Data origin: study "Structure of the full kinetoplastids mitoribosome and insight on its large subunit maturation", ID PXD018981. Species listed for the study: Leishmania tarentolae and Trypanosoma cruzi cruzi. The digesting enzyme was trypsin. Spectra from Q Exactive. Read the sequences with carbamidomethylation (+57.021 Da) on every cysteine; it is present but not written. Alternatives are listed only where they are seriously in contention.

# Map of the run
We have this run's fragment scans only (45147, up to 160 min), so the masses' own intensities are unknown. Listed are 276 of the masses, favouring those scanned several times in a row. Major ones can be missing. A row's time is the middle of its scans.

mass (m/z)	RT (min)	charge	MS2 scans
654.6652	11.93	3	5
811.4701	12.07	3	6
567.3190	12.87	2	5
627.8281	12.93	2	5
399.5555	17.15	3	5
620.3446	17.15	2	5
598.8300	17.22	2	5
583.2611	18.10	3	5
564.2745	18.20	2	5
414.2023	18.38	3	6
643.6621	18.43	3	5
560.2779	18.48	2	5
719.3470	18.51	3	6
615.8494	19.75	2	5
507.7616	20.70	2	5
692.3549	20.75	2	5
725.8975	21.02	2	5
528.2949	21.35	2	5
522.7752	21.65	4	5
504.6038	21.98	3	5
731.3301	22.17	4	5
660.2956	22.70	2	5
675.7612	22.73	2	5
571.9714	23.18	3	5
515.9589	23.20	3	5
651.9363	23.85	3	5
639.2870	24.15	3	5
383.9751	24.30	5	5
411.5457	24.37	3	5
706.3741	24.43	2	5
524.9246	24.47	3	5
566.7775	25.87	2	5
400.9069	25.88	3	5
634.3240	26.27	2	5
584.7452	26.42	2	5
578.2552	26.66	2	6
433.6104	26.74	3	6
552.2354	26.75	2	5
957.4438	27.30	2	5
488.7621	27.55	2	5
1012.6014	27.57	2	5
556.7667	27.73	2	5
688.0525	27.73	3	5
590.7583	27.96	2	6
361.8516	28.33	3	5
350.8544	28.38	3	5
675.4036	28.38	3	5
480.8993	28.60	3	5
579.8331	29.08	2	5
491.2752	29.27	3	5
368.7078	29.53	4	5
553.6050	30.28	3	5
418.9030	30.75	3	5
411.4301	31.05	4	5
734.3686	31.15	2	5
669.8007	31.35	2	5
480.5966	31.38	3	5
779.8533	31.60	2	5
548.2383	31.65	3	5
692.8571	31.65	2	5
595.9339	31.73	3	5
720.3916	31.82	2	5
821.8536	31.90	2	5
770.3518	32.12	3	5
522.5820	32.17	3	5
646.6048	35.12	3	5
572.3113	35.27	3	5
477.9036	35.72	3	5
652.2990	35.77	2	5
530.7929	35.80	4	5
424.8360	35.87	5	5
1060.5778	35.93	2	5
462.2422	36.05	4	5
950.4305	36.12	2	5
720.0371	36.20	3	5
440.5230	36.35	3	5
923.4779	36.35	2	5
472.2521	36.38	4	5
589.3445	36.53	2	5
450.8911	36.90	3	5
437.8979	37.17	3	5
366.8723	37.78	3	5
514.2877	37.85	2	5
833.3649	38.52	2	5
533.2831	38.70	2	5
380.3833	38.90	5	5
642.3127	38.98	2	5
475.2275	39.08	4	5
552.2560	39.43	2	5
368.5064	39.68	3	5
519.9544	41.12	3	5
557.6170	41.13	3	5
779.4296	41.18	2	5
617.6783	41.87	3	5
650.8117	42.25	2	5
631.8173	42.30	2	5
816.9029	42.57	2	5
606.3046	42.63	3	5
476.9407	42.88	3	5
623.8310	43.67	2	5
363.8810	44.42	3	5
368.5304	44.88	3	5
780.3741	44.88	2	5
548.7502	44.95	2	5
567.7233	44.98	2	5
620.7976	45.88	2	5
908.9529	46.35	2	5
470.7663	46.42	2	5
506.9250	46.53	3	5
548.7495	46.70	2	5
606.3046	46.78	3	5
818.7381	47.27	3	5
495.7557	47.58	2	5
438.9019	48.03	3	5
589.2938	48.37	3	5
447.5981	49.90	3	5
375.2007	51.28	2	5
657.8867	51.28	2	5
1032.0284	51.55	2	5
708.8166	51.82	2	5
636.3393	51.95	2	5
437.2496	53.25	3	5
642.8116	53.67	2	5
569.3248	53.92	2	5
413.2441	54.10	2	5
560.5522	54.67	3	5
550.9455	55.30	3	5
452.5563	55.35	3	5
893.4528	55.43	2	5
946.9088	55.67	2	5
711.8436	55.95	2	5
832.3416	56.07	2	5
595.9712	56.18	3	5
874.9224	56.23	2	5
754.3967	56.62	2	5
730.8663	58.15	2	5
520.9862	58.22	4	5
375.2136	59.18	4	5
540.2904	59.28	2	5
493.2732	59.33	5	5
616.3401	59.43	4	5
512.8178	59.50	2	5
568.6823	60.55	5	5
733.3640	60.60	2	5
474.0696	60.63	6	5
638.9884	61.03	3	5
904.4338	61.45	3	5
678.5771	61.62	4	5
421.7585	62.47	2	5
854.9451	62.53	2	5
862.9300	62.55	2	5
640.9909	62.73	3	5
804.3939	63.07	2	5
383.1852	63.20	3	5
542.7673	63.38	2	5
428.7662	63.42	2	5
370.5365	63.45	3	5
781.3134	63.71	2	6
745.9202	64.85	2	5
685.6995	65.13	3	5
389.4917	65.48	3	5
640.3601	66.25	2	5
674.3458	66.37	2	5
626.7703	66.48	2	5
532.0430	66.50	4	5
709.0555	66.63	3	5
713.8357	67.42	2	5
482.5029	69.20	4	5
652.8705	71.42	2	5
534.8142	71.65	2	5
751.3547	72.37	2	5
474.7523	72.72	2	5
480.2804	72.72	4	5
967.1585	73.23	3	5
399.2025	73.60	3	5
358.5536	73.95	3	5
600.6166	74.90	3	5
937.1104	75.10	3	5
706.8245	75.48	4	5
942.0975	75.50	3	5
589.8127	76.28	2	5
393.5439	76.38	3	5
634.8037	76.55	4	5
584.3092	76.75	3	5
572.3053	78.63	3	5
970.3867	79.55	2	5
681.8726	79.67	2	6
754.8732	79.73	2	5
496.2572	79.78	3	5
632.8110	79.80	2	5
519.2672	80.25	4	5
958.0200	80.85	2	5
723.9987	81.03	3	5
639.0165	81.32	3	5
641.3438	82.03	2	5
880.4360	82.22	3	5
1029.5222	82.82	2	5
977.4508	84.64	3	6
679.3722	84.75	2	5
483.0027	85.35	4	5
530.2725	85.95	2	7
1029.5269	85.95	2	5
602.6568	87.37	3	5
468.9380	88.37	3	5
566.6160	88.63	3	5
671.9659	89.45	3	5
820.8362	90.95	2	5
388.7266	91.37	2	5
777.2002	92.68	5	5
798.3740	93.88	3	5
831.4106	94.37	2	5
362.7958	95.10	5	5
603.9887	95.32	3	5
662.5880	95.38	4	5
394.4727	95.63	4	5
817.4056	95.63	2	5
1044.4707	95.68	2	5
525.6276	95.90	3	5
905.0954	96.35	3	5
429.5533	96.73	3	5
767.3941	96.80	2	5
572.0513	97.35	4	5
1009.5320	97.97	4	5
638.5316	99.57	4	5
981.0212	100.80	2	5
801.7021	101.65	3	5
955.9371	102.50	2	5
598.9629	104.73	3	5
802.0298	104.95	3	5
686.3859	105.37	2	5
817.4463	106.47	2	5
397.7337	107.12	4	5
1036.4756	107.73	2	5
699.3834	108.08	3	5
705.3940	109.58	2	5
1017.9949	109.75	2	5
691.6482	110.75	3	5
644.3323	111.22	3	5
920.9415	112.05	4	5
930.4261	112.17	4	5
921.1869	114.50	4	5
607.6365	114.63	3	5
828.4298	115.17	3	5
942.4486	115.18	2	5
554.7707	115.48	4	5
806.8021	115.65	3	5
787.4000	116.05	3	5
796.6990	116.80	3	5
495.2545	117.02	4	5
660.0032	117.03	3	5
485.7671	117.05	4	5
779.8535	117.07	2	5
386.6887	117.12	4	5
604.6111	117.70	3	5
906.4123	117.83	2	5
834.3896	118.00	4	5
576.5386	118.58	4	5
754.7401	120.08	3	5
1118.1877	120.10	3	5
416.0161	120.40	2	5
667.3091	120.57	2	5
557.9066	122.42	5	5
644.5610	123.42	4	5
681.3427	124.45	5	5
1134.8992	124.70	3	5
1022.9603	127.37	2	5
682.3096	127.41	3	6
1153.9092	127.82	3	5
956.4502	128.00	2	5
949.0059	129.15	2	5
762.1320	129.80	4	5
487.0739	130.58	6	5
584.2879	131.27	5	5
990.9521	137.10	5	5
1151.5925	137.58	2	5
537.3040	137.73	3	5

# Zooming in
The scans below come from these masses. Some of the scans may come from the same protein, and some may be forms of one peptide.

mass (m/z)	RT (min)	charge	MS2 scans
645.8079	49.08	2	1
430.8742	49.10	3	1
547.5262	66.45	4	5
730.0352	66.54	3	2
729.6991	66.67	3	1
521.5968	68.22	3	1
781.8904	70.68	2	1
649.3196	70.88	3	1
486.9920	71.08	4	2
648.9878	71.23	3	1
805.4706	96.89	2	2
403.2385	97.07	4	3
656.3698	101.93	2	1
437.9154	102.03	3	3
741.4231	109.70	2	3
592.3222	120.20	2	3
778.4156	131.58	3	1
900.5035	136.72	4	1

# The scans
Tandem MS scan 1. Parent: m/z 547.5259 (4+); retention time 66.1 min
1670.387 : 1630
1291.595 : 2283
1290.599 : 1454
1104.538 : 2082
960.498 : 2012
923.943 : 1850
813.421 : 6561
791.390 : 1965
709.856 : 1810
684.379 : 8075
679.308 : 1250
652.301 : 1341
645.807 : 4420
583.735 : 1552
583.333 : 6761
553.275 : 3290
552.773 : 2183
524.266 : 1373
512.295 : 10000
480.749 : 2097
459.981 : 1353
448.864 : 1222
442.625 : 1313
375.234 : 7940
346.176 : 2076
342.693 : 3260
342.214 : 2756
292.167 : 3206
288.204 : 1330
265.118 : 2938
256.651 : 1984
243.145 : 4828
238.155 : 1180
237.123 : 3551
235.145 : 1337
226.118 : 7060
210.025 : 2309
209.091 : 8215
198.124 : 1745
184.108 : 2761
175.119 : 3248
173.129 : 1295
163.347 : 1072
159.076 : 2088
Peak identities: {"y1 +R": 175.12, "y2 +I": 288.20, "y3 +S": 375.23, "y4 +H": 512.30, "y4 2+": 256.65, "y5 +A": 583.33, "y5 2+": 292.17, "y6 +T": 684.38, "y6 2+": 342.69, "y7 +E": 813.42, "y8 +F": 960.50, "y8 2+": 480.75, "y9 2+ +S": 524.27, "y10 +G": 1104.54, "y10 2+": 552.77, "y12 +GE": 1290.60, "y12 2+": 645.81, "y13 2+ +K": 709.86, "y14 2+ +Y": 791.39, "b2 +NK": 243.15, "b3 +V": 342.21, "b2-NH3": 226.12, "internal TY-CO": 237.12, "internal TY": 265.12, "y12 M+1": 1291.60}
Putative peptide: NKVTYYKGEGSFETAHSIR
Estimated confidence: confident, 99%
Protein: Dihydrolipoyl dehydrogenase (ECC02_003979, A0A7J6Y8L3, Trypanosoma cruzi)

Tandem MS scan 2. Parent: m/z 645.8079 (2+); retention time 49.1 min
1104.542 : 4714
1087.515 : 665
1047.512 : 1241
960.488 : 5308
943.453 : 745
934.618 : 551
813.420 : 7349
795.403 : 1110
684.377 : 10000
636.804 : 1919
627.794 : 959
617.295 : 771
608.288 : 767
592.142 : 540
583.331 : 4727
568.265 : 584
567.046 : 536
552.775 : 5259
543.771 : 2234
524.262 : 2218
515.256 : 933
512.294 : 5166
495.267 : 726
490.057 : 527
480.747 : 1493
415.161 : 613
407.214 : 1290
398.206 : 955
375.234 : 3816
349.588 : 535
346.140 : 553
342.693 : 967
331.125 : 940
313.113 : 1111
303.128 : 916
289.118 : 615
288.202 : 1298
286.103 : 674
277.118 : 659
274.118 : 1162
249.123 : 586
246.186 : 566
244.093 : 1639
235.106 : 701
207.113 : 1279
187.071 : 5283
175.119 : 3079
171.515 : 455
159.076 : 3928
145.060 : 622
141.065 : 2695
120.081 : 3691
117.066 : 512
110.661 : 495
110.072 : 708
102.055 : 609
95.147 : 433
Relative to scan 1, this peptide measures about 896.47 Da lighter. Recurring here: scan 1's y6, y6 2+, y7, y8, y8 2+, y9 2+, y10 and y10 2+.
Peak identities: {"y1 +R": 175.12, "y2 +I": 288.20, "y3 +S": 375.23, "y4 +H": 512.29, "y5 +A": 583.33, "y6 +T": 684.38, "y6 2+": 342.69, "y7 +E": 813.42, "y7 2+": 407.21, "y8 +F": 960.49, "y8 2+": 480.75, "y9 +S": 1047.51, "y9 2+": 524.26, "y10 +G": 1104.54, "y10 2+": 552.78, "y11 2+ +E": 617.30, "b2 +GE": 187.07, "b3 +G": 244.09, "b4 +S": 331.13, "y4-NH3": 495.27, "y7-H2O": 795.40, "y7-H2O 2+": 398.21, "y8-NH3": 943.45, "y9-H2O 2+": 515.26, "y10-NH3": 1087.52, "y10-H2O 2+": 543.77, "y11-H2O 2+": 608.29, "b4-H2O": 313.11, "a2": 159.08, "a4": 303.13, "p-H2O 2+": 636.80, "internal GS-CO": 117.07, "internal GS": 145.06, "internal SF-CO": 207.11, "internal SF": 235.11, "internal FE-CO": 249.12, "internal FE": 277.12, "immonium E": 102.06, "immonium H": 110.07, "immonium F": 120.08}
Putative peptide: GEGSFETAHSIR
Estimated confidence: confident, 99%
Protein: Dihydrolipoyl dehydrogenase (ECC02_003979, A0A7J6Y8L3, Trypanosoma cruzi)

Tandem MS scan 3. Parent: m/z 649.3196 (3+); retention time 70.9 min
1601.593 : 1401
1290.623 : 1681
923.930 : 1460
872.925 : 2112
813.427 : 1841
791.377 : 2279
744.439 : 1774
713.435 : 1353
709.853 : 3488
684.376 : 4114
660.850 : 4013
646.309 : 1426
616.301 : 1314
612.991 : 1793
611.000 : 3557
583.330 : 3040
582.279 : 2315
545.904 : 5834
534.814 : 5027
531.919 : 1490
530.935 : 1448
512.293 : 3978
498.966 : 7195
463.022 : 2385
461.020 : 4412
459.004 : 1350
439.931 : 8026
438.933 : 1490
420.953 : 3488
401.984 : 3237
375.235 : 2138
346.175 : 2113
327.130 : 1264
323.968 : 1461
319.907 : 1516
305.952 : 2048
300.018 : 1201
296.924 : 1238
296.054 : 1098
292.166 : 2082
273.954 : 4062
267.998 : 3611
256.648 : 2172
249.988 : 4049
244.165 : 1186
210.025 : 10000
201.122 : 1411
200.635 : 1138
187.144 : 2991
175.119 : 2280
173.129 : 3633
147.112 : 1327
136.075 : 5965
Peak identities: {"y1 +R": 175.12, "y3 +SI": 375.24, "y4 +H": 512.29, "y4 2+": 256.65, "y5 +A": 583.33, "y5 2+": 292.17, "y6 +T": 684.38, "y7 +E": 813.43, "y12": 1290.62, "y13 2+ +K": 709.85, "y14 2+ +Y": 791.38, "y15 2+ +Y": 872.93, "y15 3+": 582.28, "b2 +VT": 201.12, "b3-H2O": 346.18, "a2": 173.13, "immonium Y": 136.08}
Putative peptide: VTYYKGEGSFETAHSIR as its M+1 isotope
Estimated confidence: confident, 99%
Protein: Dihydrolipoyl dehydrogenase (ECC02_003979, A0A7J6Y8L3, Trypanosoma cruzi)

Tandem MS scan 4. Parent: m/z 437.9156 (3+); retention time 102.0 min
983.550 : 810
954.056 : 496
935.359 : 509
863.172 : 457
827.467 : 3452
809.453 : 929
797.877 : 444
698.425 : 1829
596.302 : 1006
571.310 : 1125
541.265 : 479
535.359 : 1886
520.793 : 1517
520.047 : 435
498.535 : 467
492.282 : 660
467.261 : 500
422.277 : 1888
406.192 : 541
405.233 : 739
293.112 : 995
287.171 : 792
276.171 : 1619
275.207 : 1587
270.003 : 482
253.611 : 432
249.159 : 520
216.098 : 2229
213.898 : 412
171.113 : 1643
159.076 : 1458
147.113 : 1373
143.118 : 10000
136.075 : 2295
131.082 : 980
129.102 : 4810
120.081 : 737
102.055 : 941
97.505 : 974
Peak identities: {"y1 +K": 147.11, "y2 +K": 275.21, "y3 +F": 422.28, "y4 +L": 535.36, "y5 +Y": 698.43, "y6 +E": 827.47, "y8 +GV": 983.55, "y8 2+": 492.28, "y9 2+ +G": 520.79, "y10 2+ +T": 571.31, "b2 +GL": 171.11, "y1-H2O": 129.10, "y6-H2O": 809.45, "y6-H2O 2+": 405.23, "b6-H2O": 467.26, "b7-H2O": 596.30, "a2": 143.12, "internal TG-CO": 131.08, "internal TG": 159.08, "internal TGG": 216.10, "internal FK": 276.17, "internal EY": 293.11, "immonium E": 102.06, "immonium F": 120.08, "immonium Y": 136.08}
Putative peptide: GLTGGVEYLFKK
Estimated confidence: confident, 99%
Protein: Dihydrolipoyl dehydrogenase (ECC02_003979, A0A7J6Y8L3, Trypanosoma cruzi)

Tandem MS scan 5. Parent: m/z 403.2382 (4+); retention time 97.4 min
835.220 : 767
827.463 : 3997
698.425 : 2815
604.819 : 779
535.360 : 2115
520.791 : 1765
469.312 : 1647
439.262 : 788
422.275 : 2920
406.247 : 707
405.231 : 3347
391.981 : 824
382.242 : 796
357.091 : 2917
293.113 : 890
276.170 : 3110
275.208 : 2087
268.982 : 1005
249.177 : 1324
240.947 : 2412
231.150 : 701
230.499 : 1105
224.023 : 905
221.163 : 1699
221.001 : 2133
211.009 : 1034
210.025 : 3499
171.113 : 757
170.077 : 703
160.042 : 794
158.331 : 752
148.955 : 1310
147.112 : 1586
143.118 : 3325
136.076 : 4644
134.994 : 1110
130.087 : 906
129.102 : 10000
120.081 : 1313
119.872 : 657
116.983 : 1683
Compared with scan 4, the neutral mass is about 298.20 Da heavier. Shared peaks include scan 4's y1, y2, y3, y4, y5, y6 and y9 2+. Shifted by that mass: scan 4's b2 to 469.31 (b5 here).
Peak identities: {"y1 +K": 147.11, "y2 +K": 275.21, "y3 +F": 422.28, "y4 +L": 535.36, "y5 +Y": 698.43, "y6 +E": 827.46, "y9 2+ +GGV": 520.79, "b2 +AV": 171.11, "b5 +KGL": 469.31, "y1-H2O": 129.10, "y1-NH3": 130.09, "y6-H2O 2+": 405.23, "a2": 143.12, "internal FK": 276.17, "internal EY": 293.11, "immonium F": 120.08, "immonium Y": 136.08}
Putative peptide: AVKGLTGGVEYLFKK
Estimated confidence: probable, 90%
Alternatives: GVKALTGGVEYLFKK [unlikely, 10%]
Protein: Dihydrolipoyl dehydrogenase (ECC02_003979, A0A7J6Y8L3, Trypanosoma cruzi)

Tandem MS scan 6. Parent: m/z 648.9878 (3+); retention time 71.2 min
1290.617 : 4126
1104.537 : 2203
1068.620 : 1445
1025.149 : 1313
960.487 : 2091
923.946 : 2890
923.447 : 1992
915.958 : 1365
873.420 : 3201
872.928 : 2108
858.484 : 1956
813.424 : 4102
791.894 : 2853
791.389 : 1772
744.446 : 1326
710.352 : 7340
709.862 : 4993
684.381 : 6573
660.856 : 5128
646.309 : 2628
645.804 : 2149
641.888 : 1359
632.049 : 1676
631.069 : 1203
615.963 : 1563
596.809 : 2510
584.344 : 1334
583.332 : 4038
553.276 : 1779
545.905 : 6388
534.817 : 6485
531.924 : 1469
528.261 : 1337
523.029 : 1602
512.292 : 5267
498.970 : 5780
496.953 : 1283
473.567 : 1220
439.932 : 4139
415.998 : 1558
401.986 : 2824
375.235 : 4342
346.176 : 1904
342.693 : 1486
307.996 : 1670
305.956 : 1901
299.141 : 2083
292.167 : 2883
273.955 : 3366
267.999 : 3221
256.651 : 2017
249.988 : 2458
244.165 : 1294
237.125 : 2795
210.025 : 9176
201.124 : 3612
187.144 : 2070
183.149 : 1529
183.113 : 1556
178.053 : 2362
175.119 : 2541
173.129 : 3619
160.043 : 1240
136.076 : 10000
Relative to scan 1, this peptide measures about 242.13 Da lighter. Recurring here: scan 1's y6 2+, y7, y8, y10, y12, y12 2+, y13 2+ and y14 2+.
Peak identities: {"y1 +R": 175.12, "y3 +SI": 375.24, "y4 +H": 512.29, "y4 2+": 256.65, "y5 +A": 583.33, "y5 2+": 292.17, "y6 +T": 684.38, "y6 2+": 342.69, "y7 +E": 813.42, "y8 +F": 960.49, "y10 +GS": 1104.54, "y12 +GE": 1290.62, "y12 2+": 645.80, "y13 2+ +K": 709.86, "y14 2+ +Y": 791.39, "y15 2+ +Y": 872.93, "y16 2+ +T": 923.45, "y16 3+": 615.96, "b2 +VT": 201.12, "b2-H2O": 183.11, "b3-H2O": 346.18, "a2": 173.13, "immonium Y": 136.08, "y12 2+ M+1": 646.31, "y14 2+ M+1": 791.89, "y16 2+ M+1": 923.95}
Putative peptide: VTYYKGEGSFETAHSIR
Estimated confidence: confident, 99%
Protein: Dihydrolipoyl dehydrogenase (ECC02_003979, A0A7J6Y8L3, Trypanosoma cruzi)

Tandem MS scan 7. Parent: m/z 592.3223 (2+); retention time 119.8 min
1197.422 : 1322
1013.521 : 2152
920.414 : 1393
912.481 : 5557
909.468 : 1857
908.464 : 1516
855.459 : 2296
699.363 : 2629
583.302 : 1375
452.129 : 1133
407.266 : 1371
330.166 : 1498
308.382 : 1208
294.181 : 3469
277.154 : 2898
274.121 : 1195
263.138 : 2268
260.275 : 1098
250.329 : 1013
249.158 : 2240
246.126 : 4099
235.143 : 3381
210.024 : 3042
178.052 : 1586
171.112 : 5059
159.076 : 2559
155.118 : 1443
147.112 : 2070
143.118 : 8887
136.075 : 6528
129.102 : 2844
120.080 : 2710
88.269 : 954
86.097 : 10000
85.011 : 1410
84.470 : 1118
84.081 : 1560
Against scan 4, this peptide measures about 128.09 Da lighter. The peaks in common include scan 4's b2 and y1. Shifted by that mass: scan 4's y3 to 294.18 (y2 here), y4 to 407.27 (y3 here), y6 to 699.36 (y5 here), y8 to 855.46 (y7 here).
Peak identities: {"y1 +K": 147.11, "y2 +F": 294.18, "y3 +L": 407.27, "y5 +EY": 699.36, "y7 +GV": 855.46, "y8 +G": 912.48, "y9 +T": 1013.52, "b2 +GL": 171.11, "y1-H2O": 129.10, "y2-NH3": 277.15, "a2": 143.12, "internal TG": 159.08, "immonium K-NH3": 84.08, "immonium L/I": 86.10, "immonium F": 120.08, "immonium Y": 136.08}
Putative peptide: GLTGGVEYLFK
Estimated confidence: confident, 99%
Protein: Dihydrolipoyl dehydrogenase (ECC02_003979, A0A7J6Y8L3, Trypanosoma cruzi)

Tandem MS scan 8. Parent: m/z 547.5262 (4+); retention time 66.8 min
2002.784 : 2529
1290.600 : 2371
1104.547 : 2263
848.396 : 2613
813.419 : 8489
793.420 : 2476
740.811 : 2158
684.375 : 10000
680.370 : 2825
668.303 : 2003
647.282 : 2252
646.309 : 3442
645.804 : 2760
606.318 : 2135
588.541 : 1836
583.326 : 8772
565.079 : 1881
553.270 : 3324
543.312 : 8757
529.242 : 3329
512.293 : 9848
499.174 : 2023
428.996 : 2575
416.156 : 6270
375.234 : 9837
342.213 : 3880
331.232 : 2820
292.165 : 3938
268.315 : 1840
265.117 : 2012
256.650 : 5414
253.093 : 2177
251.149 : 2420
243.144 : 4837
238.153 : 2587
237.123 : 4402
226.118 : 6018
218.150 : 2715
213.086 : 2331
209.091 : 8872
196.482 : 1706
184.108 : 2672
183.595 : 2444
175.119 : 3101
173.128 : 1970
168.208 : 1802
Same precursor as scan 1. Recurring here: scan 1's y4 2+, y5, y5 2+, y6, y7, y10, y12 and y12 2+.
Peak identities: {"y1 +R": 175.12, "y3 +SI": 375.23, "y4 +H": 512.29, "y4 2+": 256.65, "y5 +A": 583.33, "y5 2+": 292.17, "y6 +T": 684.38, "y7 +E": 813.42, "y10 +GSF": 1104.55, "y12 +GE": 1290.60, "y12 2+": 645.80, "b2 +NK": 243.14, "b3 +V": 342.21, "b5 +TY": 606.32, "b2-NH3": 226.12, "internal TY-CO": 237.12, "internal TY": 265.12, "y12 2+ M+1": 646.31}
Putative peptide: NKVTYYKGEGSFETAHSIR
Estimated confidence: confident, 99%
Protein: Dihydrolipoyl dehydrogenase (ECC02_003979, A0A7J6Y8L3, Trypanosoma cruzi)

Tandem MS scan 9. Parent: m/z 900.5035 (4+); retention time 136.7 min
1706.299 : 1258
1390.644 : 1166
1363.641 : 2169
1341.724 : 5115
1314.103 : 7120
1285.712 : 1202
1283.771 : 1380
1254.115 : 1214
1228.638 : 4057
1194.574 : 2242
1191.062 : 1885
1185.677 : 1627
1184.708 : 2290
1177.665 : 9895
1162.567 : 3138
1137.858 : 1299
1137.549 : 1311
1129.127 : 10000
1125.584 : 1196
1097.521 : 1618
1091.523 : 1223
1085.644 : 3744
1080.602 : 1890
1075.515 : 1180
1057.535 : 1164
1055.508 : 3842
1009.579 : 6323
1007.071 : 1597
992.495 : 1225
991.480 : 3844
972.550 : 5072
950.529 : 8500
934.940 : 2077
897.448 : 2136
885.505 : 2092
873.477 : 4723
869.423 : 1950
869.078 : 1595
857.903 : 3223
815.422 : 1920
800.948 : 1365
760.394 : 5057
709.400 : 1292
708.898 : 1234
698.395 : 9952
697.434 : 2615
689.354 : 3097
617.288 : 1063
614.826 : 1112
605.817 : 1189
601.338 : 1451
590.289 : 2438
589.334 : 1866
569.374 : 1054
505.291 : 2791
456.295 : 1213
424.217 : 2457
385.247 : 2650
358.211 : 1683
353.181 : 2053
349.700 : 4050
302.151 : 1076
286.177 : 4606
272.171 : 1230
Peak identities: {"y2 +PR": 272.17, "y4 +AL": 456.30, "y5 +L": 569.37, "y7 +GA": 697.43, "y9 +ST": 885.51, "y10 +S": 972.55, "y11 +L": 1085.64, "y12 +V": 1184.71, "y13 +V": 1283.77, "y18 2+": 950.53, "y19 2+ +L": 1007.07, "y20 2+ +F": 1080.60, "y21 2+ +P": 1129.13, "y22 2+ +L": 1185.68, "b12": 1228.64, "b12 2+": 614.83, "b13 +L": 1341.72, "b12-H2O 2+": 605.82, "internal IAT": 286.18, "internal LPF": 358.21, "internal PFDEK": 617.29}
Putative peptide: KTIIATGSEPTELPFLPFDEKVVLSSTGALALPR as its M+1 isotope
Estimated confidence: probable, 90%
Protein: Dihydrolipoyl dehydrogenase (ECC02_003979, A0A7J6Y8L3, Trypanosoma cruzi)

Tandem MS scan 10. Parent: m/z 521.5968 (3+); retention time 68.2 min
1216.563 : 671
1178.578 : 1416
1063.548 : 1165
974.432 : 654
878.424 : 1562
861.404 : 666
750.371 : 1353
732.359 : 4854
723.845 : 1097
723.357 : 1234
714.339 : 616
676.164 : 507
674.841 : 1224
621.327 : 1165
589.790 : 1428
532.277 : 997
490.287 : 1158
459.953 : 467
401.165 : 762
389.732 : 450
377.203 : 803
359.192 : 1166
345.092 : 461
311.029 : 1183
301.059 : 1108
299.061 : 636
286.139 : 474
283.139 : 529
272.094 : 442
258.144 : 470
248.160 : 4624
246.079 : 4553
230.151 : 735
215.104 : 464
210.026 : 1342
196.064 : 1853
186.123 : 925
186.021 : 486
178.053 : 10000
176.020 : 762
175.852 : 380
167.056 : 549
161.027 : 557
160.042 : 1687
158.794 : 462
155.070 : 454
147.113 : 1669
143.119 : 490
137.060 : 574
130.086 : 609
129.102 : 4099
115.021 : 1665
Peak identities: {"y1 +K": 147.11, "y2 +T": 248.16, "y3 +E": 377.20, "y4 +L": 490.29, "y5 +M": 621.33, "y6 +E": 750.37, "y7 +Q": 878.42, "y9 +GK": 1063.55, "y9 2+": 532.28, "y10 +D": 1178.58, "y10 2+": 589.79, "y12 2+ +GL": 674.84, "y13 2+ +N(deam)": 732.36, "b2 +VN(deam)": 215.10, "y1-H2O": 129.10, "y1-NH3": 130.09, "y2-H2O": 230.15, "y3-H2O": 359.19, "y7-NH3": 861.40, "y13-H2O 2+": 723.36, "y13-NH3 2+": 723.85, "internal GK": 186.12, "internal N(deam)GL": 286.14, "internal N(deam)GLD": 401.17}
Putative peptide: VN(deam)GLDGKQEMLETK
Estimated confidence: probable, 90%
Protein: Dihydrolipoyl dehydrogenase (ECC02_003979, A0A7J6Y8L3, Trypanosoma cruzi)

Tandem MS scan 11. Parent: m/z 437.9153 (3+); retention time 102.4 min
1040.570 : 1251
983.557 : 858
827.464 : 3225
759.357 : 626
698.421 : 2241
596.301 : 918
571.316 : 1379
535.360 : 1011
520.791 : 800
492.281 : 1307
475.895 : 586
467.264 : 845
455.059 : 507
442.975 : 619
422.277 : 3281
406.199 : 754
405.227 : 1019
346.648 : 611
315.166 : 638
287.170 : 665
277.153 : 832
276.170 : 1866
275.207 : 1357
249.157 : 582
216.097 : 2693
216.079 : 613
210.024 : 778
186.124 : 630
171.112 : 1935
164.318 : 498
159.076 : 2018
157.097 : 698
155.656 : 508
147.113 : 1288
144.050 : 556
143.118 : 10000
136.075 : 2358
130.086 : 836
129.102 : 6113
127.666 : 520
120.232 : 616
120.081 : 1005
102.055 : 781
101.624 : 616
Same precursor as scan 4 and at about the same time. The peaks in common include scan 4's y3, y4, y5, y6, y8, y8 2+, y9 2+ and y10 2+.
Peak identities: {"y1 +K": 147.11, "y2 +K": 275.21, "y3 +F": 422.28, "y4 +L": 535.36, "y5 +Y": 698.42, "y6 +E": 827.46, "y8 +GV": 983.56, "y8 2+": 492.28, "y9 +G": 1040.57, "y9 2+": 520.79, "y10 2+ +T": 571.32, "b2 +GL": 171.11, "y1-H2O": 129.10, "y1-NH3": 130.09, "y6-H2O 2+": 405.23, "b6-H2O": 467.26, "b7-H2O": 596.30, "a2": 143.12, "internal GV": 157.10, "internal TG": 159.08, "internal TGG": 216.10, "internal YL-CO": 249.16, "internal FK": 276.17, "internal YL": 277.15, "internal TGGV": 315.17, "internal EYL": 406.20, "immonium E": 102.06, "immonium F": 120.08, "immonium Y": 136.08}
Putative peptide: GLTGGVEYLFKK
Estimated confidence: confident, 99%
Protein: Dihydrolipoyl dehydrogenase (ECC02_003979, A0A7J6Y8L3, Trypanosoma cruzi)

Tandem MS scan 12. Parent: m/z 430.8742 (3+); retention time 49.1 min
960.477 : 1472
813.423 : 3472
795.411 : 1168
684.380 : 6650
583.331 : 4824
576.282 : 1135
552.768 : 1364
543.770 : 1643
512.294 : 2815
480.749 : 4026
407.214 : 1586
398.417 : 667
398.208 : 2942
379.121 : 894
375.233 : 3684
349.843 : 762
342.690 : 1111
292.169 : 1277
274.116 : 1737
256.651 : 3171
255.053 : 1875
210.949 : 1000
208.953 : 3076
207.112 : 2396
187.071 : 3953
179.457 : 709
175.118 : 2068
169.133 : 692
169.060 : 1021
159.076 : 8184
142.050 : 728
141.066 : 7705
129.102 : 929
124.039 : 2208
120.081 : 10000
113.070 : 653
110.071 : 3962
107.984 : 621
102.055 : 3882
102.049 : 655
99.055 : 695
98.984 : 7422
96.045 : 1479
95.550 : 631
The same neutral mass as scan 2, in a different charge state and at about the same time. The peaks in common include that scan's y5, y6, y6 2+, y7, y7 2+, y8, y8 2+ and y10 2+.
Peak identities: {"y1 +R": 175.12, "y3 +SI": 375.23, "y4 +H": 512.29, "y4 2+": 256.65, "y5 +A": 583.33, "y5 2+": 292.17, "y6 +T": 684.38, "y6 2+": 342.69, "y7 +E": 813.42, "y7 2+": 407.21, "y8 +F": 960.48, "y8 2+": 480.75, "y9 3+ +S": 349.84, "y10 2+ +G": 552.77, "b2 +GE": 187.07, "y7-H2O": 795.41, "y7-H2O 2+": 398.21, "y10-H2O 2+": 543.77, "b2-H2O": 169.06, "a2": 159.08, "immonium E": 102.06, "immonium H": 110.07, "immonium F": 120.08}
Putative peptide: GEGSFETAHSIR
Estimated confidence: confident, 99%
Protein: Dihydrolipoyl dehydrogenase (ECC02_003979, A0A7J6Y8L3, Trypanosoma cruzi)

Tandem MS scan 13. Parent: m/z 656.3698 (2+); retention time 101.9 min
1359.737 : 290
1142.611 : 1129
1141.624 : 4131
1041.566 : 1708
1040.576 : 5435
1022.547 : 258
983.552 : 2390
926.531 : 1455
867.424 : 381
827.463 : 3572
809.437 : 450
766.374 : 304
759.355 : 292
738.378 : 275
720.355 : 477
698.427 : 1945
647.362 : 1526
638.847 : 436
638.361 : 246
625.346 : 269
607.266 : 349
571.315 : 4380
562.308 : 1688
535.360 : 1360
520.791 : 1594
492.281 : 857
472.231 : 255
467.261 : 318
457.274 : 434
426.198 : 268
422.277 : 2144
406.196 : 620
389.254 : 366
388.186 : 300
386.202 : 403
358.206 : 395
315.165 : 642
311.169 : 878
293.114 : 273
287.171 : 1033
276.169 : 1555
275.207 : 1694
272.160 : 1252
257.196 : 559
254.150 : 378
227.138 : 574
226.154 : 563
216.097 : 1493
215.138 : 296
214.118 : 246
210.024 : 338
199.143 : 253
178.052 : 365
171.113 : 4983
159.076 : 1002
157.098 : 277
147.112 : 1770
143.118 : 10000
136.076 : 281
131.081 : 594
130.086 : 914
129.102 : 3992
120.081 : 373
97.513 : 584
The same neutral mass as scan 4, in a different charge state and at about the same time. The peaks in common include scan 4's y3, y4, y5, y6, y8, y8 2+, y9 2+ and y10 2+.
Peak identities: {"y1 +K": 147.11, "y2 +K": 275.21, "y3 +F": 422.28, "y4 +L": 535.36, "y5 +Y": 698.43, "y6 +E": 827.46, "y7 +V": 926.53, "y8 +G": 983.55, "y8 2+": 492.28, "y9 +G": 1040.58, "y9 2+": 520.79, "y10 +T": 1141.62, "y10 2+": 571.32, "b2 +GL": 171.11, "b3 +T": 272.16, "b5 +GG": 386.20, "y1-H2O": 129.10, "y1-NH3": 130.09, "y2-H2O": 257.20, "y10-H2O 2+": 562.31, "b3-H2O": 254.15, "b4-H2O": 311.17, "b6-H2O": 467.26, "a2": 143.12, "a5": 358.21, "p-H2O 2+": 647.36, "internal TG-CO": 131.08, "internal GV": 157.10, "internal TG": 159.08, "internal GGV": 214.12, "internal LT": 215.14, "internal TGG": 216.10, "internal FK": 276.17, "internal EY": 293.11, "internal TGGV": 315.17, "internal EYL-H2O": 388.19, "internal LFK": 389.25, "internal EYL": 406.20, "immonium F": 120.08, "immonium Y": 136.08}
Putative peptide: GLTGGVEYLFKK
Estimated confidence: confident, 99%
Protein: Dihydrolipoyl dehydrogenase (ECC02_003979, A0A7J6Y8L3, Trypanosoma cruzi)

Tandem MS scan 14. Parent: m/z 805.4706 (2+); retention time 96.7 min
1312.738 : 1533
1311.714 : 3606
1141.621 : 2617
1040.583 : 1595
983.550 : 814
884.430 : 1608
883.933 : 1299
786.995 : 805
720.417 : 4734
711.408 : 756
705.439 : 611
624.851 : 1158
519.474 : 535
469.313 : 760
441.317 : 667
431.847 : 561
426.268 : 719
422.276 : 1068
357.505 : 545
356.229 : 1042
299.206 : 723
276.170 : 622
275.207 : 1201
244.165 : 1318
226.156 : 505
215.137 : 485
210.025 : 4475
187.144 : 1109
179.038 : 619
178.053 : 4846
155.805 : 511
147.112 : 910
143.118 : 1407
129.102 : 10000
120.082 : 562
Same neutral mass as scan 5, in a different charge state. The peaks in common include scan 5's b5, y1, y2 and y3.
Peak identities: {"y1 +K": 147.11, "y2 +K": 275.21, "y3 +F": 422.28, "y8": 983.55, "y9 +G": 1040.58, "y10 +T": 1141.62, "y12 +GL": 1311.71, "y13 2+ +K": 720.42, "b3 +AVK": 299.21, "b4 +G": 356.23, "b5 +L": 469.31, "y1-H2O": 129.10, "y13-H2O 2+": 711.41, "a2": 143.12, "a5": 441.32, "immonium F": 120.08}
Putative peptide: AVKGLTGGVEYLFKK
Estimated confidence: confident, 99%
Protein: Dihydrolipoyl dehydrogenase (ECC02_003979, A0A7J6Y8L3, Trypanosoma cruzi)

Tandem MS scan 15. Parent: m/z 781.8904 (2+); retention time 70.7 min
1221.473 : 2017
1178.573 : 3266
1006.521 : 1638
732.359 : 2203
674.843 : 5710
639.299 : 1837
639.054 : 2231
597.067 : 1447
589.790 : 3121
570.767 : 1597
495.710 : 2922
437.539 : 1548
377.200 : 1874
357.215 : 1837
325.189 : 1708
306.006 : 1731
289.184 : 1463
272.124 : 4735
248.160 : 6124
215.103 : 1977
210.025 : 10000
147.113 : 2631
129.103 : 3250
Same neutral mass as scan 10, in a different charge state, but 2 min later. Shared peaks include scan 10's b2, y1, y2, y3, y10, y10 2+, y12 2+ and y13 2+.
Peak identities: {"y1 +K": 147.11, "y2 +T": 248.16, "y3 +E": 377.20, "y8": 1006.52, "y10 +DG": 1178.57, "y10 2+": 589.79, "y12 2+ +GL": 674.84, "y13 2+ +N(deam)": 732.36, "b2 +VN(deam)": 215.10, "b3 +G": 272.12, "y1-H2O": 129.10}
Putative peptide: VN(deam)GLDGKQEMLETK
Estimated confidence: confident, 99%
Protein: Dihydrolipoyl dehydrogenase (ECC02_003979, A0A7J6Y8L3, Trypanosoma cruzi)

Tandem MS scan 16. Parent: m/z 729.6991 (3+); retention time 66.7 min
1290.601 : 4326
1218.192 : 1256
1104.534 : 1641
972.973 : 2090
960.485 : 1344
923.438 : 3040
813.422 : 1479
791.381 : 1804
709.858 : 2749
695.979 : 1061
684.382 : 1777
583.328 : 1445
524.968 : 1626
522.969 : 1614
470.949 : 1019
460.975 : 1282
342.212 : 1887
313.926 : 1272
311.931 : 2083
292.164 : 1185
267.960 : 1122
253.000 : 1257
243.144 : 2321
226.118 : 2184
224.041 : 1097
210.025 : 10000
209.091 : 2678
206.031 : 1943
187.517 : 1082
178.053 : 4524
The same neutral mass as scan 8, in a different charge state and at about the same time. The peaks in common include scan 8's b2, b3, y5, y5 2+, y6, y7, y10 and y12.
Peak identities: {"y5": 583.33, "y5 2+": 292.16, "y6 +T": 684.38, "y7 +E": 813.42, "y8 +F": 960.49, "y10 +GS": 1104.53, "y12 +GE": 1290.60, "y13 2+ +K": 709.86, "y14 2+ +Y": 791.38, "y16 2+ +TY": 923.44, "y17 2+ +V": 972.97, "b2 +NK": 243.14, "b3 +V": 342.21, "b2-NH3": 226.12}
Putative peptide: NKVTYYKGEGSFETAHSIR
Estimated confidence: confident, 99%
Protein: Dihydrolipoyl dehydrogenase (ECC02_003979, A0A7J6Y8L3, Trypanosoma cruzi)

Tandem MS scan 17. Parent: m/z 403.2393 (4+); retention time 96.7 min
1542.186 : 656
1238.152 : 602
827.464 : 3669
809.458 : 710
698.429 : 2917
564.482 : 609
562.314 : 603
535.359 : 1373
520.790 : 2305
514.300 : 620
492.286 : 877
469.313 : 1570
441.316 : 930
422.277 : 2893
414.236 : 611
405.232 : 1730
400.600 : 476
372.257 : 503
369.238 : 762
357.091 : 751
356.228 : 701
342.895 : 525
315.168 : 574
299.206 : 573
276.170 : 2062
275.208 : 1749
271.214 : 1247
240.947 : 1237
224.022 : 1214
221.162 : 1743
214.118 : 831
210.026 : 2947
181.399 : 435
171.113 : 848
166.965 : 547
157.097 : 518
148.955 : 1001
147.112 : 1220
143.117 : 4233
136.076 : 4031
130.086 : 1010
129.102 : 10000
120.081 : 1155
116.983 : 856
The same neutral mass as scan 14, at another charge and at about the same time. Recurring here: scan 14's b3, b4, b5, y1, y2 and y3.
Peak identities: {"y1 +K": 147.11, "y2 +K": 275.21, "y3 +F": 422.28, "y4 +L": 535.36, "y5 +Y": 698.43, "y6 +E": 827.46, "y6 2+": 414.24, "y8 2+ +GV": 492.29, "y9 2+ +G": 520.79, "b2 +AV": 171.11, "b3 +K": 299.21, "b4 +G": 356.23, "b5 +L": 469.31, "y1-H2O": 129.10, "y1-NH3": 130.09, "y6-H2O": 809.46, "y6-H2O 2+": 405.23, "y10-H2O 2+": 562.31, "a2": 143.12, "a3": 271.21, "a5": 441.32, "internal GV": 157.10, "internal GGV": 214.12, "internal FK": 276.17, "internal TGGV": 315.17, "immonium F": 120.08, "immonium Y": 136.08}
Putative peptide: AVKGLTGGVEYLFKK
Estimated confidence: likely, 80%
Alternatives: GVKALTGGVEYLFKK [unlikely, 20%]
Protein: Dihydrolipoyl dehydrogenase (ECC02_003979, A0A7J6Y8L3, Trypanosoma cruzi), if the peptide is right

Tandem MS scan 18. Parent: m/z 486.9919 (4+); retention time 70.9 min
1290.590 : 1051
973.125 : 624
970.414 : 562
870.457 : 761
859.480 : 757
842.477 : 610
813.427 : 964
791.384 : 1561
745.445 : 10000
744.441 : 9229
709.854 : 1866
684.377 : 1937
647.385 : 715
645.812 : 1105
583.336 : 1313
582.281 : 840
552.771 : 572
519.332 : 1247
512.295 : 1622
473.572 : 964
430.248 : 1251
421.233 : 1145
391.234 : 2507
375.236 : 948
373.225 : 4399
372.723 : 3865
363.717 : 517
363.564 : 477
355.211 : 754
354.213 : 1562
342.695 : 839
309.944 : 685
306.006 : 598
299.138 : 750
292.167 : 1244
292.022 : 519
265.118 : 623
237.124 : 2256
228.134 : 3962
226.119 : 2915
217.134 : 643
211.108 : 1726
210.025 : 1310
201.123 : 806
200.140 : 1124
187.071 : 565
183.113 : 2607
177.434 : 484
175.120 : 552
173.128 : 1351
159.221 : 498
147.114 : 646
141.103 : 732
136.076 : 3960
Same neutral mass as scan 6, in a different charge state and at about the same time. The peaks in common include scan 6's y5 2+, y6, y6 2+, y7, y12, y12 2+, y13 2+ and y14 2+.
Peak identities: {"y1 +R": 175.12, "y3 +SI": 375.24, "y4 +H": 512.30, "y5 +A": 583.34, "y5 2+": 292.17, "y6 +T": 684.38, "y6 2+": 342.70, "y7 +E": 813.43, "y10 2+ +GSF": 552.77, "y12 +GE": 1290.59, "y12 2+": 645.81, "y13 2+ +K": 709.85, "y13 3+": 473.57, "y14 2+ +Y": 791.38, "y15 3+ +Y": 582.28, "b2 +VT": 201.12, "b2-H2O": 183.11, "a2": 173.13, "immonium Y": 136.08}
Putative peptide: VTYYKGEGSFETAHSIR
Estimated confidence: confident, 99%
Protein: Dihydrolipoyl dehydrogenase (ECC02_003979, A0A7J6Y8L3, Trypanosoma cruzi)

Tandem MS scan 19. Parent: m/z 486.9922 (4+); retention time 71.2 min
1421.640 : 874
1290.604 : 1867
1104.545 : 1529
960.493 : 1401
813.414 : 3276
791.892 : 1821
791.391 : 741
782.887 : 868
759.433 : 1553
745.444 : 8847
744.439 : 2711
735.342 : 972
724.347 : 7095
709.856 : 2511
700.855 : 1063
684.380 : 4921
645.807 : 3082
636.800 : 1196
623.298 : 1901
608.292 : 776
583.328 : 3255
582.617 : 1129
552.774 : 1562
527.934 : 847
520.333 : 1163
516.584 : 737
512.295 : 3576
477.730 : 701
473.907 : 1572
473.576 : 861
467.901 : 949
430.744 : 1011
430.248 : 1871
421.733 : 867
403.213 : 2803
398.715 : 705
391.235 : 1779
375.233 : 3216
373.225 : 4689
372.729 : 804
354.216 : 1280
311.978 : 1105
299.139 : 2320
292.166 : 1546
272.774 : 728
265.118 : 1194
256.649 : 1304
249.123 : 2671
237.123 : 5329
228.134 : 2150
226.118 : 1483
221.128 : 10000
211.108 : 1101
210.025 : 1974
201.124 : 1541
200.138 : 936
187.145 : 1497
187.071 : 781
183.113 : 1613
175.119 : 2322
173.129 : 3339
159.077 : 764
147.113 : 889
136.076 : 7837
Same precursor as scan 18 and at about the same time. Shared peaks include scan 18's y6, y7, y10 2+, y12, y12 2+, y13 2+, y13 3+ and y14 2+.
Peak identities: {"y1 +R": 175.12, "y3 +SI": 375.23, "y4 +H": 512.30, "y4 2+": 256.65, "y5 +A": 583.33, "y5 2+": 292.17, "y6 +T": 684.38, "y7 +E": 813.41, "y8 +F": 960.49, "y10 +GS": 1104.55, "y10 2+": 552.77, "y12 +GE": 1290.60, "y12 2+": 645.81, "y13 2+ +K": 709.86, "y13 3+": 473.58, "y14 2+ +Y": 791.39, "y14 3+": 527.93, "b2 +VT": 201.12, "y11-H2O 2+": 608.29, "y12-H2O 2+": 636.80, "y13-H2O 2+": 700.86, "y14-NH3 2+": 782.89, "b2-H2O": 183.11, "a2": 173.13, "internal GE-CO": 159.08, "internal GE": 187.07, "internal TY-CO": 237.12, "internal TY": 265.12, "immonium Y": 136.08}
Putative peptide: VTYYKGEGSFETAHSIR
Estimated confidence: confident, 99%
Protein: Dihydrolipoyl dehydrogenase (ECC02_003979, A0A7J6Y8L3, Trypanosoma cruzi)

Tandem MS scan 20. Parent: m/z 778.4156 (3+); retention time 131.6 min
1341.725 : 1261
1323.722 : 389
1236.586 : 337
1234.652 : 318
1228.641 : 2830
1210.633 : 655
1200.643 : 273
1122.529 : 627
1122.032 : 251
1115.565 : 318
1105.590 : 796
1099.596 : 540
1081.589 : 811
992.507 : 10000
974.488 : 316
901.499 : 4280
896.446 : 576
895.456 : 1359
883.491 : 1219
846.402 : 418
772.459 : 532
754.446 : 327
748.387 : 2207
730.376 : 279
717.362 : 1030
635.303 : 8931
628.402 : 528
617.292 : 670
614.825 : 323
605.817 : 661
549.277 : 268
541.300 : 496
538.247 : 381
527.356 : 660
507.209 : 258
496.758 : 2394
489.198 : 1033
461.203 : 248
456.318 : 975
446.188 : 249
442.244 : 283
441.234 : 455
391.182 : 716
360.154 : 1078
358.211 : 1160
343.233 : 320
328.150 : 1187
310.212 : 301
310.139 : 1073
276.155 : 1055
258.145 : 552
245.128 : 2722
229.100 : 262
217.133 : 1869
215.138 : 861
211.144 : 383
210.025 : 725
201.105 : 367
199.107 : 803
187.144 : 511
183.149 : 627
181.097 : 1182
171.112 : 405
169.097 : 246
Peak identities: {"y2 +EK": 276.16, "y3 +D": 391.18, "y4 +F": 538.25, "y5 +P": 635.30, "y6 +L": 748.39, "y7 +F": 895.46, "y8 +P": 992.51, "y8 2+": 496.76, "y9 +L": 1105.59, "b3 +KTI": 343.23, "b4 +I": 456.32, "b5 +A": 527.36, "b6 +T": 628.40, "b8 +GS": 772.46, "b9 +E": 901.50, "b11 +PT": 1099.60, "b12 +E": 1228.64, "b12 2+": 614.83, "b13 +L": 1341.73, "y2-H2O": 258.15, "y5-H2O": 617.29, "y6-H2O": 730.38, "b8-H2O": 754.45, "b9-H2O": 883.49, "b9-H2O 2+": 442.24, "b11-H2O": 1081.59, "b11-H2O 2+": 541.30, "b12-H2O": 1210.63, "b12-H2O 2+": 605.82, "b13-H2O": 1323.72, "a12": 1200.64, "internal PT-CO": 171.11, "internal PT-H2O": 181.10, "internal LP-CO": 183.15, "internal TI-CO": 187.14, "internal PT": 199.11, "internal LP": 211.14, "internal TI": 215.14, "internal PF-CO": 217.13, "internal PF": 245.13, "internal EPT-H2O": 310.14, "internal EPT": 328.15, "internal LPF": 358.21, "internal PFD": 360.15, "internal PTEL": 441.23, "internal PFDE": 489.20, "internal PFLPFD": 717.36}
Putative peptide: KTIIATGSEPTELPFLPFDEK
Estimated confidence: confident, 99%
Protein: Dihydrolipoyl dehydrogenase (ECC02_003979, A0A7J6Y8L3, Trypanosoma cruzi)

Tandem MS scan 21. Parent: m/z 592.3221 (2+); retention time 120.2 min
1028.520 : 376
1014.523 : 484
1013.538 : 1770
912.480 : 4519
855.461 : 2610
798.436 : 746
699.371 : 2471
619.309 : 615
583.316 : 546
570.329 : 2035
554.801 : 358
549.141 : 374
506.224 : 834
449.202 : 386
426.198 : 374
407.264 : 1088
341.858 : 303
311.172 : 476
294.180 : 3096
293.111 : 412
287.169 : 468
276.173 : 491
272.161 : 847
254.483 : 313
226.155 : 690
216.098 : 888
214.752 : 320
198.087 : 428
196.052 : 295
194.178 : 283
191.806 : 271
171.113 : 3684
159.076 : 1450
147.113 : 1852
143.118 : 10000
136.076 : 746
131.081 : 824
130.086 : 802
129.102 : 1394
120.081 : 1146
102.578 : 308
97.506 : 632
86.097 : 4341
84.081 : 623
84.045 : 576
Same precursor as scan 7 and at about the same time. Shared peaks include that scan's b2, y1, y2, y3, y5, y7, y8 and y9.
Peak identities: {"y1 +K": 147.11, "y2 +F": 294.18, "y3 +L": 407.26, "y4 +Y": 570.33, "y5 +E": 699.37, "y6 +V": 798.44, "y7 +G": 855.46, "y8 +G": 912.48, "y9 +T": 1013.54, "b2 +GL": 171.11, "b3 +T": 272.16, "y1-H2O": 129.10, "y1-NH3": 130.09, "y2-H2O": 276.17, "y10-H2O 2+": 554.80, "b4-H2O": 311.17, "a2": 143.12, "p-H2O 2+": 583.32, "internal TG-CO": 131.08, "internal TG": 159.08, "internal TGG-H2O": 198.09, "internal TGG": 216.10, "internal EY": 293.11, "internal GVEY": 449.20, "immonium E-H2O": 84.05, "immonium K-NH3": 84.08, "immonium L/I": 86.10, "immonium F": 120.08, "immonium Y": 136.08}
Putative peptide: GLTGGVEYLFK
Estimated confidence: confident, 99%
Protein: Dihydrolipoyl dehydrogenase (ECC02_003979, A0A7J6Y8L3, Trypanosoma cruzi)

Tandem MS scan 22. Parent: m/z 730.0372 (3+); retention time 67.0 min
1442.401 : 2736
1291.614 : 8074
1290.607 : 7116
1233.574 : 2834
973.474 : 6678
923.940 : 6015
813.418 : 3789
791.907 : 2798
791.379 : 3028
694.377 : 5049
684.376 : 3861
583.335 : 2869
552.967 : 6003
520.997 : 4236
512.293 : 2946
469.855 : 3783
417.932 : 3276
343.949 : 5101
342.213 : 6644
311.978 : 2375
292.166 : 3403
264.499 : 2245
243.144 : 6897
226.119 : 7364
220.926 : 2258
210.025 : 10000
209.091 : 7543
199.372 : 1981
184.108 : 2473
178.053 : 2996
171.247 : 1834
Peak identities: {"y4": 512.29, "y5 +A": 583.34, "y5 2+": 292.17, "y6 +T": 684.38, "y7 +E": 813.42, "y11": 1233.57, "y12 +G": 1290.61, "y14 2+ +YK": 791.38, "b2 +NK": 243.14, "b3 +V": 342.21, "b2-NH3": 226.12, "y12 M+1": 1291.61}
Putative peptide: NKVTYYKGEGSFETAHSIR as its M+1 isotope
Estimated confidence: confident, 99%
Protein: Dihydrolipoyl dehydrogenase (ECC02_003979, A0A7J6Y8L3, Trypanosoma cruzi)

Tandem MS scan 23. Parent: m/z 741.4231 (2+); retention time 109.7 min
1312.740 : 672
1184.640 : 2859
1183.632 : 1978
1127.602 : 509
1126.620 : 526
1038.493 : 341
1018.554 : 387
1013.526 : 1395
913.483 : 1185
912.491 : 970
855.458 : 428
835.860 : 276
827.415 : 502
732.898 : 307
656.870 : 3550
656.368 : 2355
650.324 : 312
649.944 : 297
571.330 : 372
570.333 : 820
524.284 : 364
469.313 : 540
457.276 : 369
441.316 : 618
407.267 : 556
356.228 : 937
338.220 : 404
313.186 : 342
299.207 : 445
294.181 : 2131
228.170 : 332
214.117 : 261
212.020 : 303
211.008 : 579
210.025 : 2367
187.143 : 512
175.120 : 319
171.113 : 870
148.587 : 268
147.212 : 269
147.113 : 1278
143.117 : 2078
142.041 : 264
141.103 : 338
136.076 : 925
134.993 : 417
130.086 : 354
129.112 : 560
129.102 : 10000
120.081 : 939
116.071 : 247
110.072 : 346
Relative to scan 5, this peptide measures about 128.09 Da lighter. Recurring here: that scan's b2, b5 and y1. Shifted by that mass: scan 5's y3 to 294.18 (y2 here), y4 to 407.27 (y3 here), y5 to 570.33 (y4 here).
Peak identities: {"y1 +K": 147.11, "y2 +F": 294.18, "y3 +L": 407.27, "y4 +Y": 570.33, "y7 +GVE": 855.46, "y8 +G": 912.49, "y9 +T": 1013.53, "y10 +L": 1126.62, "y11 +G": 1183.63, "y12 2+ +K": 656.37, "b2 +AV": 171.11, "b3 +K": 299.21, "b4 +G": 356.23, "b5 +L": 469.31, "y1-H2O": 129.10, "y1-NH3": 130.09, "b4-H2O": 338.22, "a2": 143.12, "a5": 441.32, "p-NH3 2+": 732.90, "internal GGV": 214.12, "internal VK": 228.17, "immonium F": 120.08, "immonium Y": 136.08, "y12 2+ M+1": 656.87, "y11 M+1": 1184.64}
Putative peptide: AVKGLTGGVEYLFK
Estimated confidence: confident, 99%
Protein: Dihydrolipoyl dehydrogenase (ECC02_003979, A0A7J6Y8L3, Trypanosoma cruzi)

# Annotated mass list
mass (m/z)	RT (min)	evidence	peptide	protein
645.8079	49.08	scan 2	GEGSFETAHSIR	Dihydrolipoyl dehydrogenase (A0A7J6Y8L3)
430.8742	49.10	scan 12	GEGSFETAHSIR	Dihydrolipoyl dehydrogenase (A0A7J6Y8L3)
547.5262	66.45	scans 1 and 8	NKVTYYKGEGSFETAHSIR	Dihydrolipoyl dehydrogenase (A0A7J6Y8L3)
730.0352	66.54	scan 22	NKVTYYKGEGSFETAHSIR as its M+1 isotope	Dihydrolipoyl dehydrogenase (A0A7J6Y8L3)
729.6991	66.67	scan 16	NKVTYYKGEGSFETAHSIR	Dihydrolipoyl dehydrogenase (A0A7J6Y8L3)
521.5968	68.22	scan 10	VN(deam)GLDGKQEMLETK	Dihydrolipoyl dehydrogenase (A0A7J6Y8L3)
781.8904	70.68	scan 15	VN(deam)GLDGKQEMLETK	Dihydrolipoyl dehydrogenase (A0A7J6Y8L3)
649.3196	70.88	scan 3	VTYYKGEGSFETAHSIR as its M+1 isotope	Dihydrolipoyl dehydrogenase (A0A7J6Y8L3)
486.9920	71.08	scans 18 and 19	VTYYKGEGSFETAHSIR	Dihydrolipoyl dehydrogenase (A0A7J6Y8L3)
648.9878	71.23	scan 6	VTYYKGEGSFETAHSIR	Dihydrolipoyl dehydrogenase (A0A7J6Y8L3)
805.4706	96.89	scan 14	AVKGLTGGVEYLFKK	Dihydrolipoyl dehydrogenase (A0A7J6Y8L3)
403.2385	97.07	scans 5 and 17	AVKGLTGGVEYLFKK	Dihydrolipoyl dehydrogenase (A0A7J6Y8L3)
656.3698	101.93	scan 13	GLTGGVEYLFKK	Dihydrolipoyl dehydrogenase (A0A7J6Y8L3)
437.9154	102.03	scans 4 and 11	GLTGGVEYLFKK	Dihydrolipoyl dehydrogenase (A0A7J6Y8L3)
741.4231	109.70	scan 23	AVKGLTGGVEYLFK	Dihydrolipoyl dehydrogenase (A0A7J6Y8L3)
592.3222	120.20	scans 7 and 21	GLTGGVEYLFK	Dihydrolipoyl dehydrogenase (A0A7J6Y8L3)
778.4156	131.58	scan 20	KTIIATGSEPTELPFLPFDEK	Dihydrolipoyl dehydrogenase (A0A7J6Y8L3)
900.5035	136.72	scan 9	KTIIATGSEPTELPFLPFDEKVVLSSTGALALPR as its M+1 isotope	Dihydrolipoyl dehydrogenase (A0A7J6Y8L3)

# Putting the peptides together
- Scans 1, 2, 3, 4, 5, 6, 7, 8, 9, 10, 11, 12, 13, 14, 15, 16, 18, 19, 20, 21, 22 and 23: 10 peptides of Dihydrolipoyl dehydrogenase (ECC02_003979, A0A7J6Y8L3, Trypanosoma cruzi). These scans cover residues 204-285 of its 581 residues. Scan 17 may belong here too.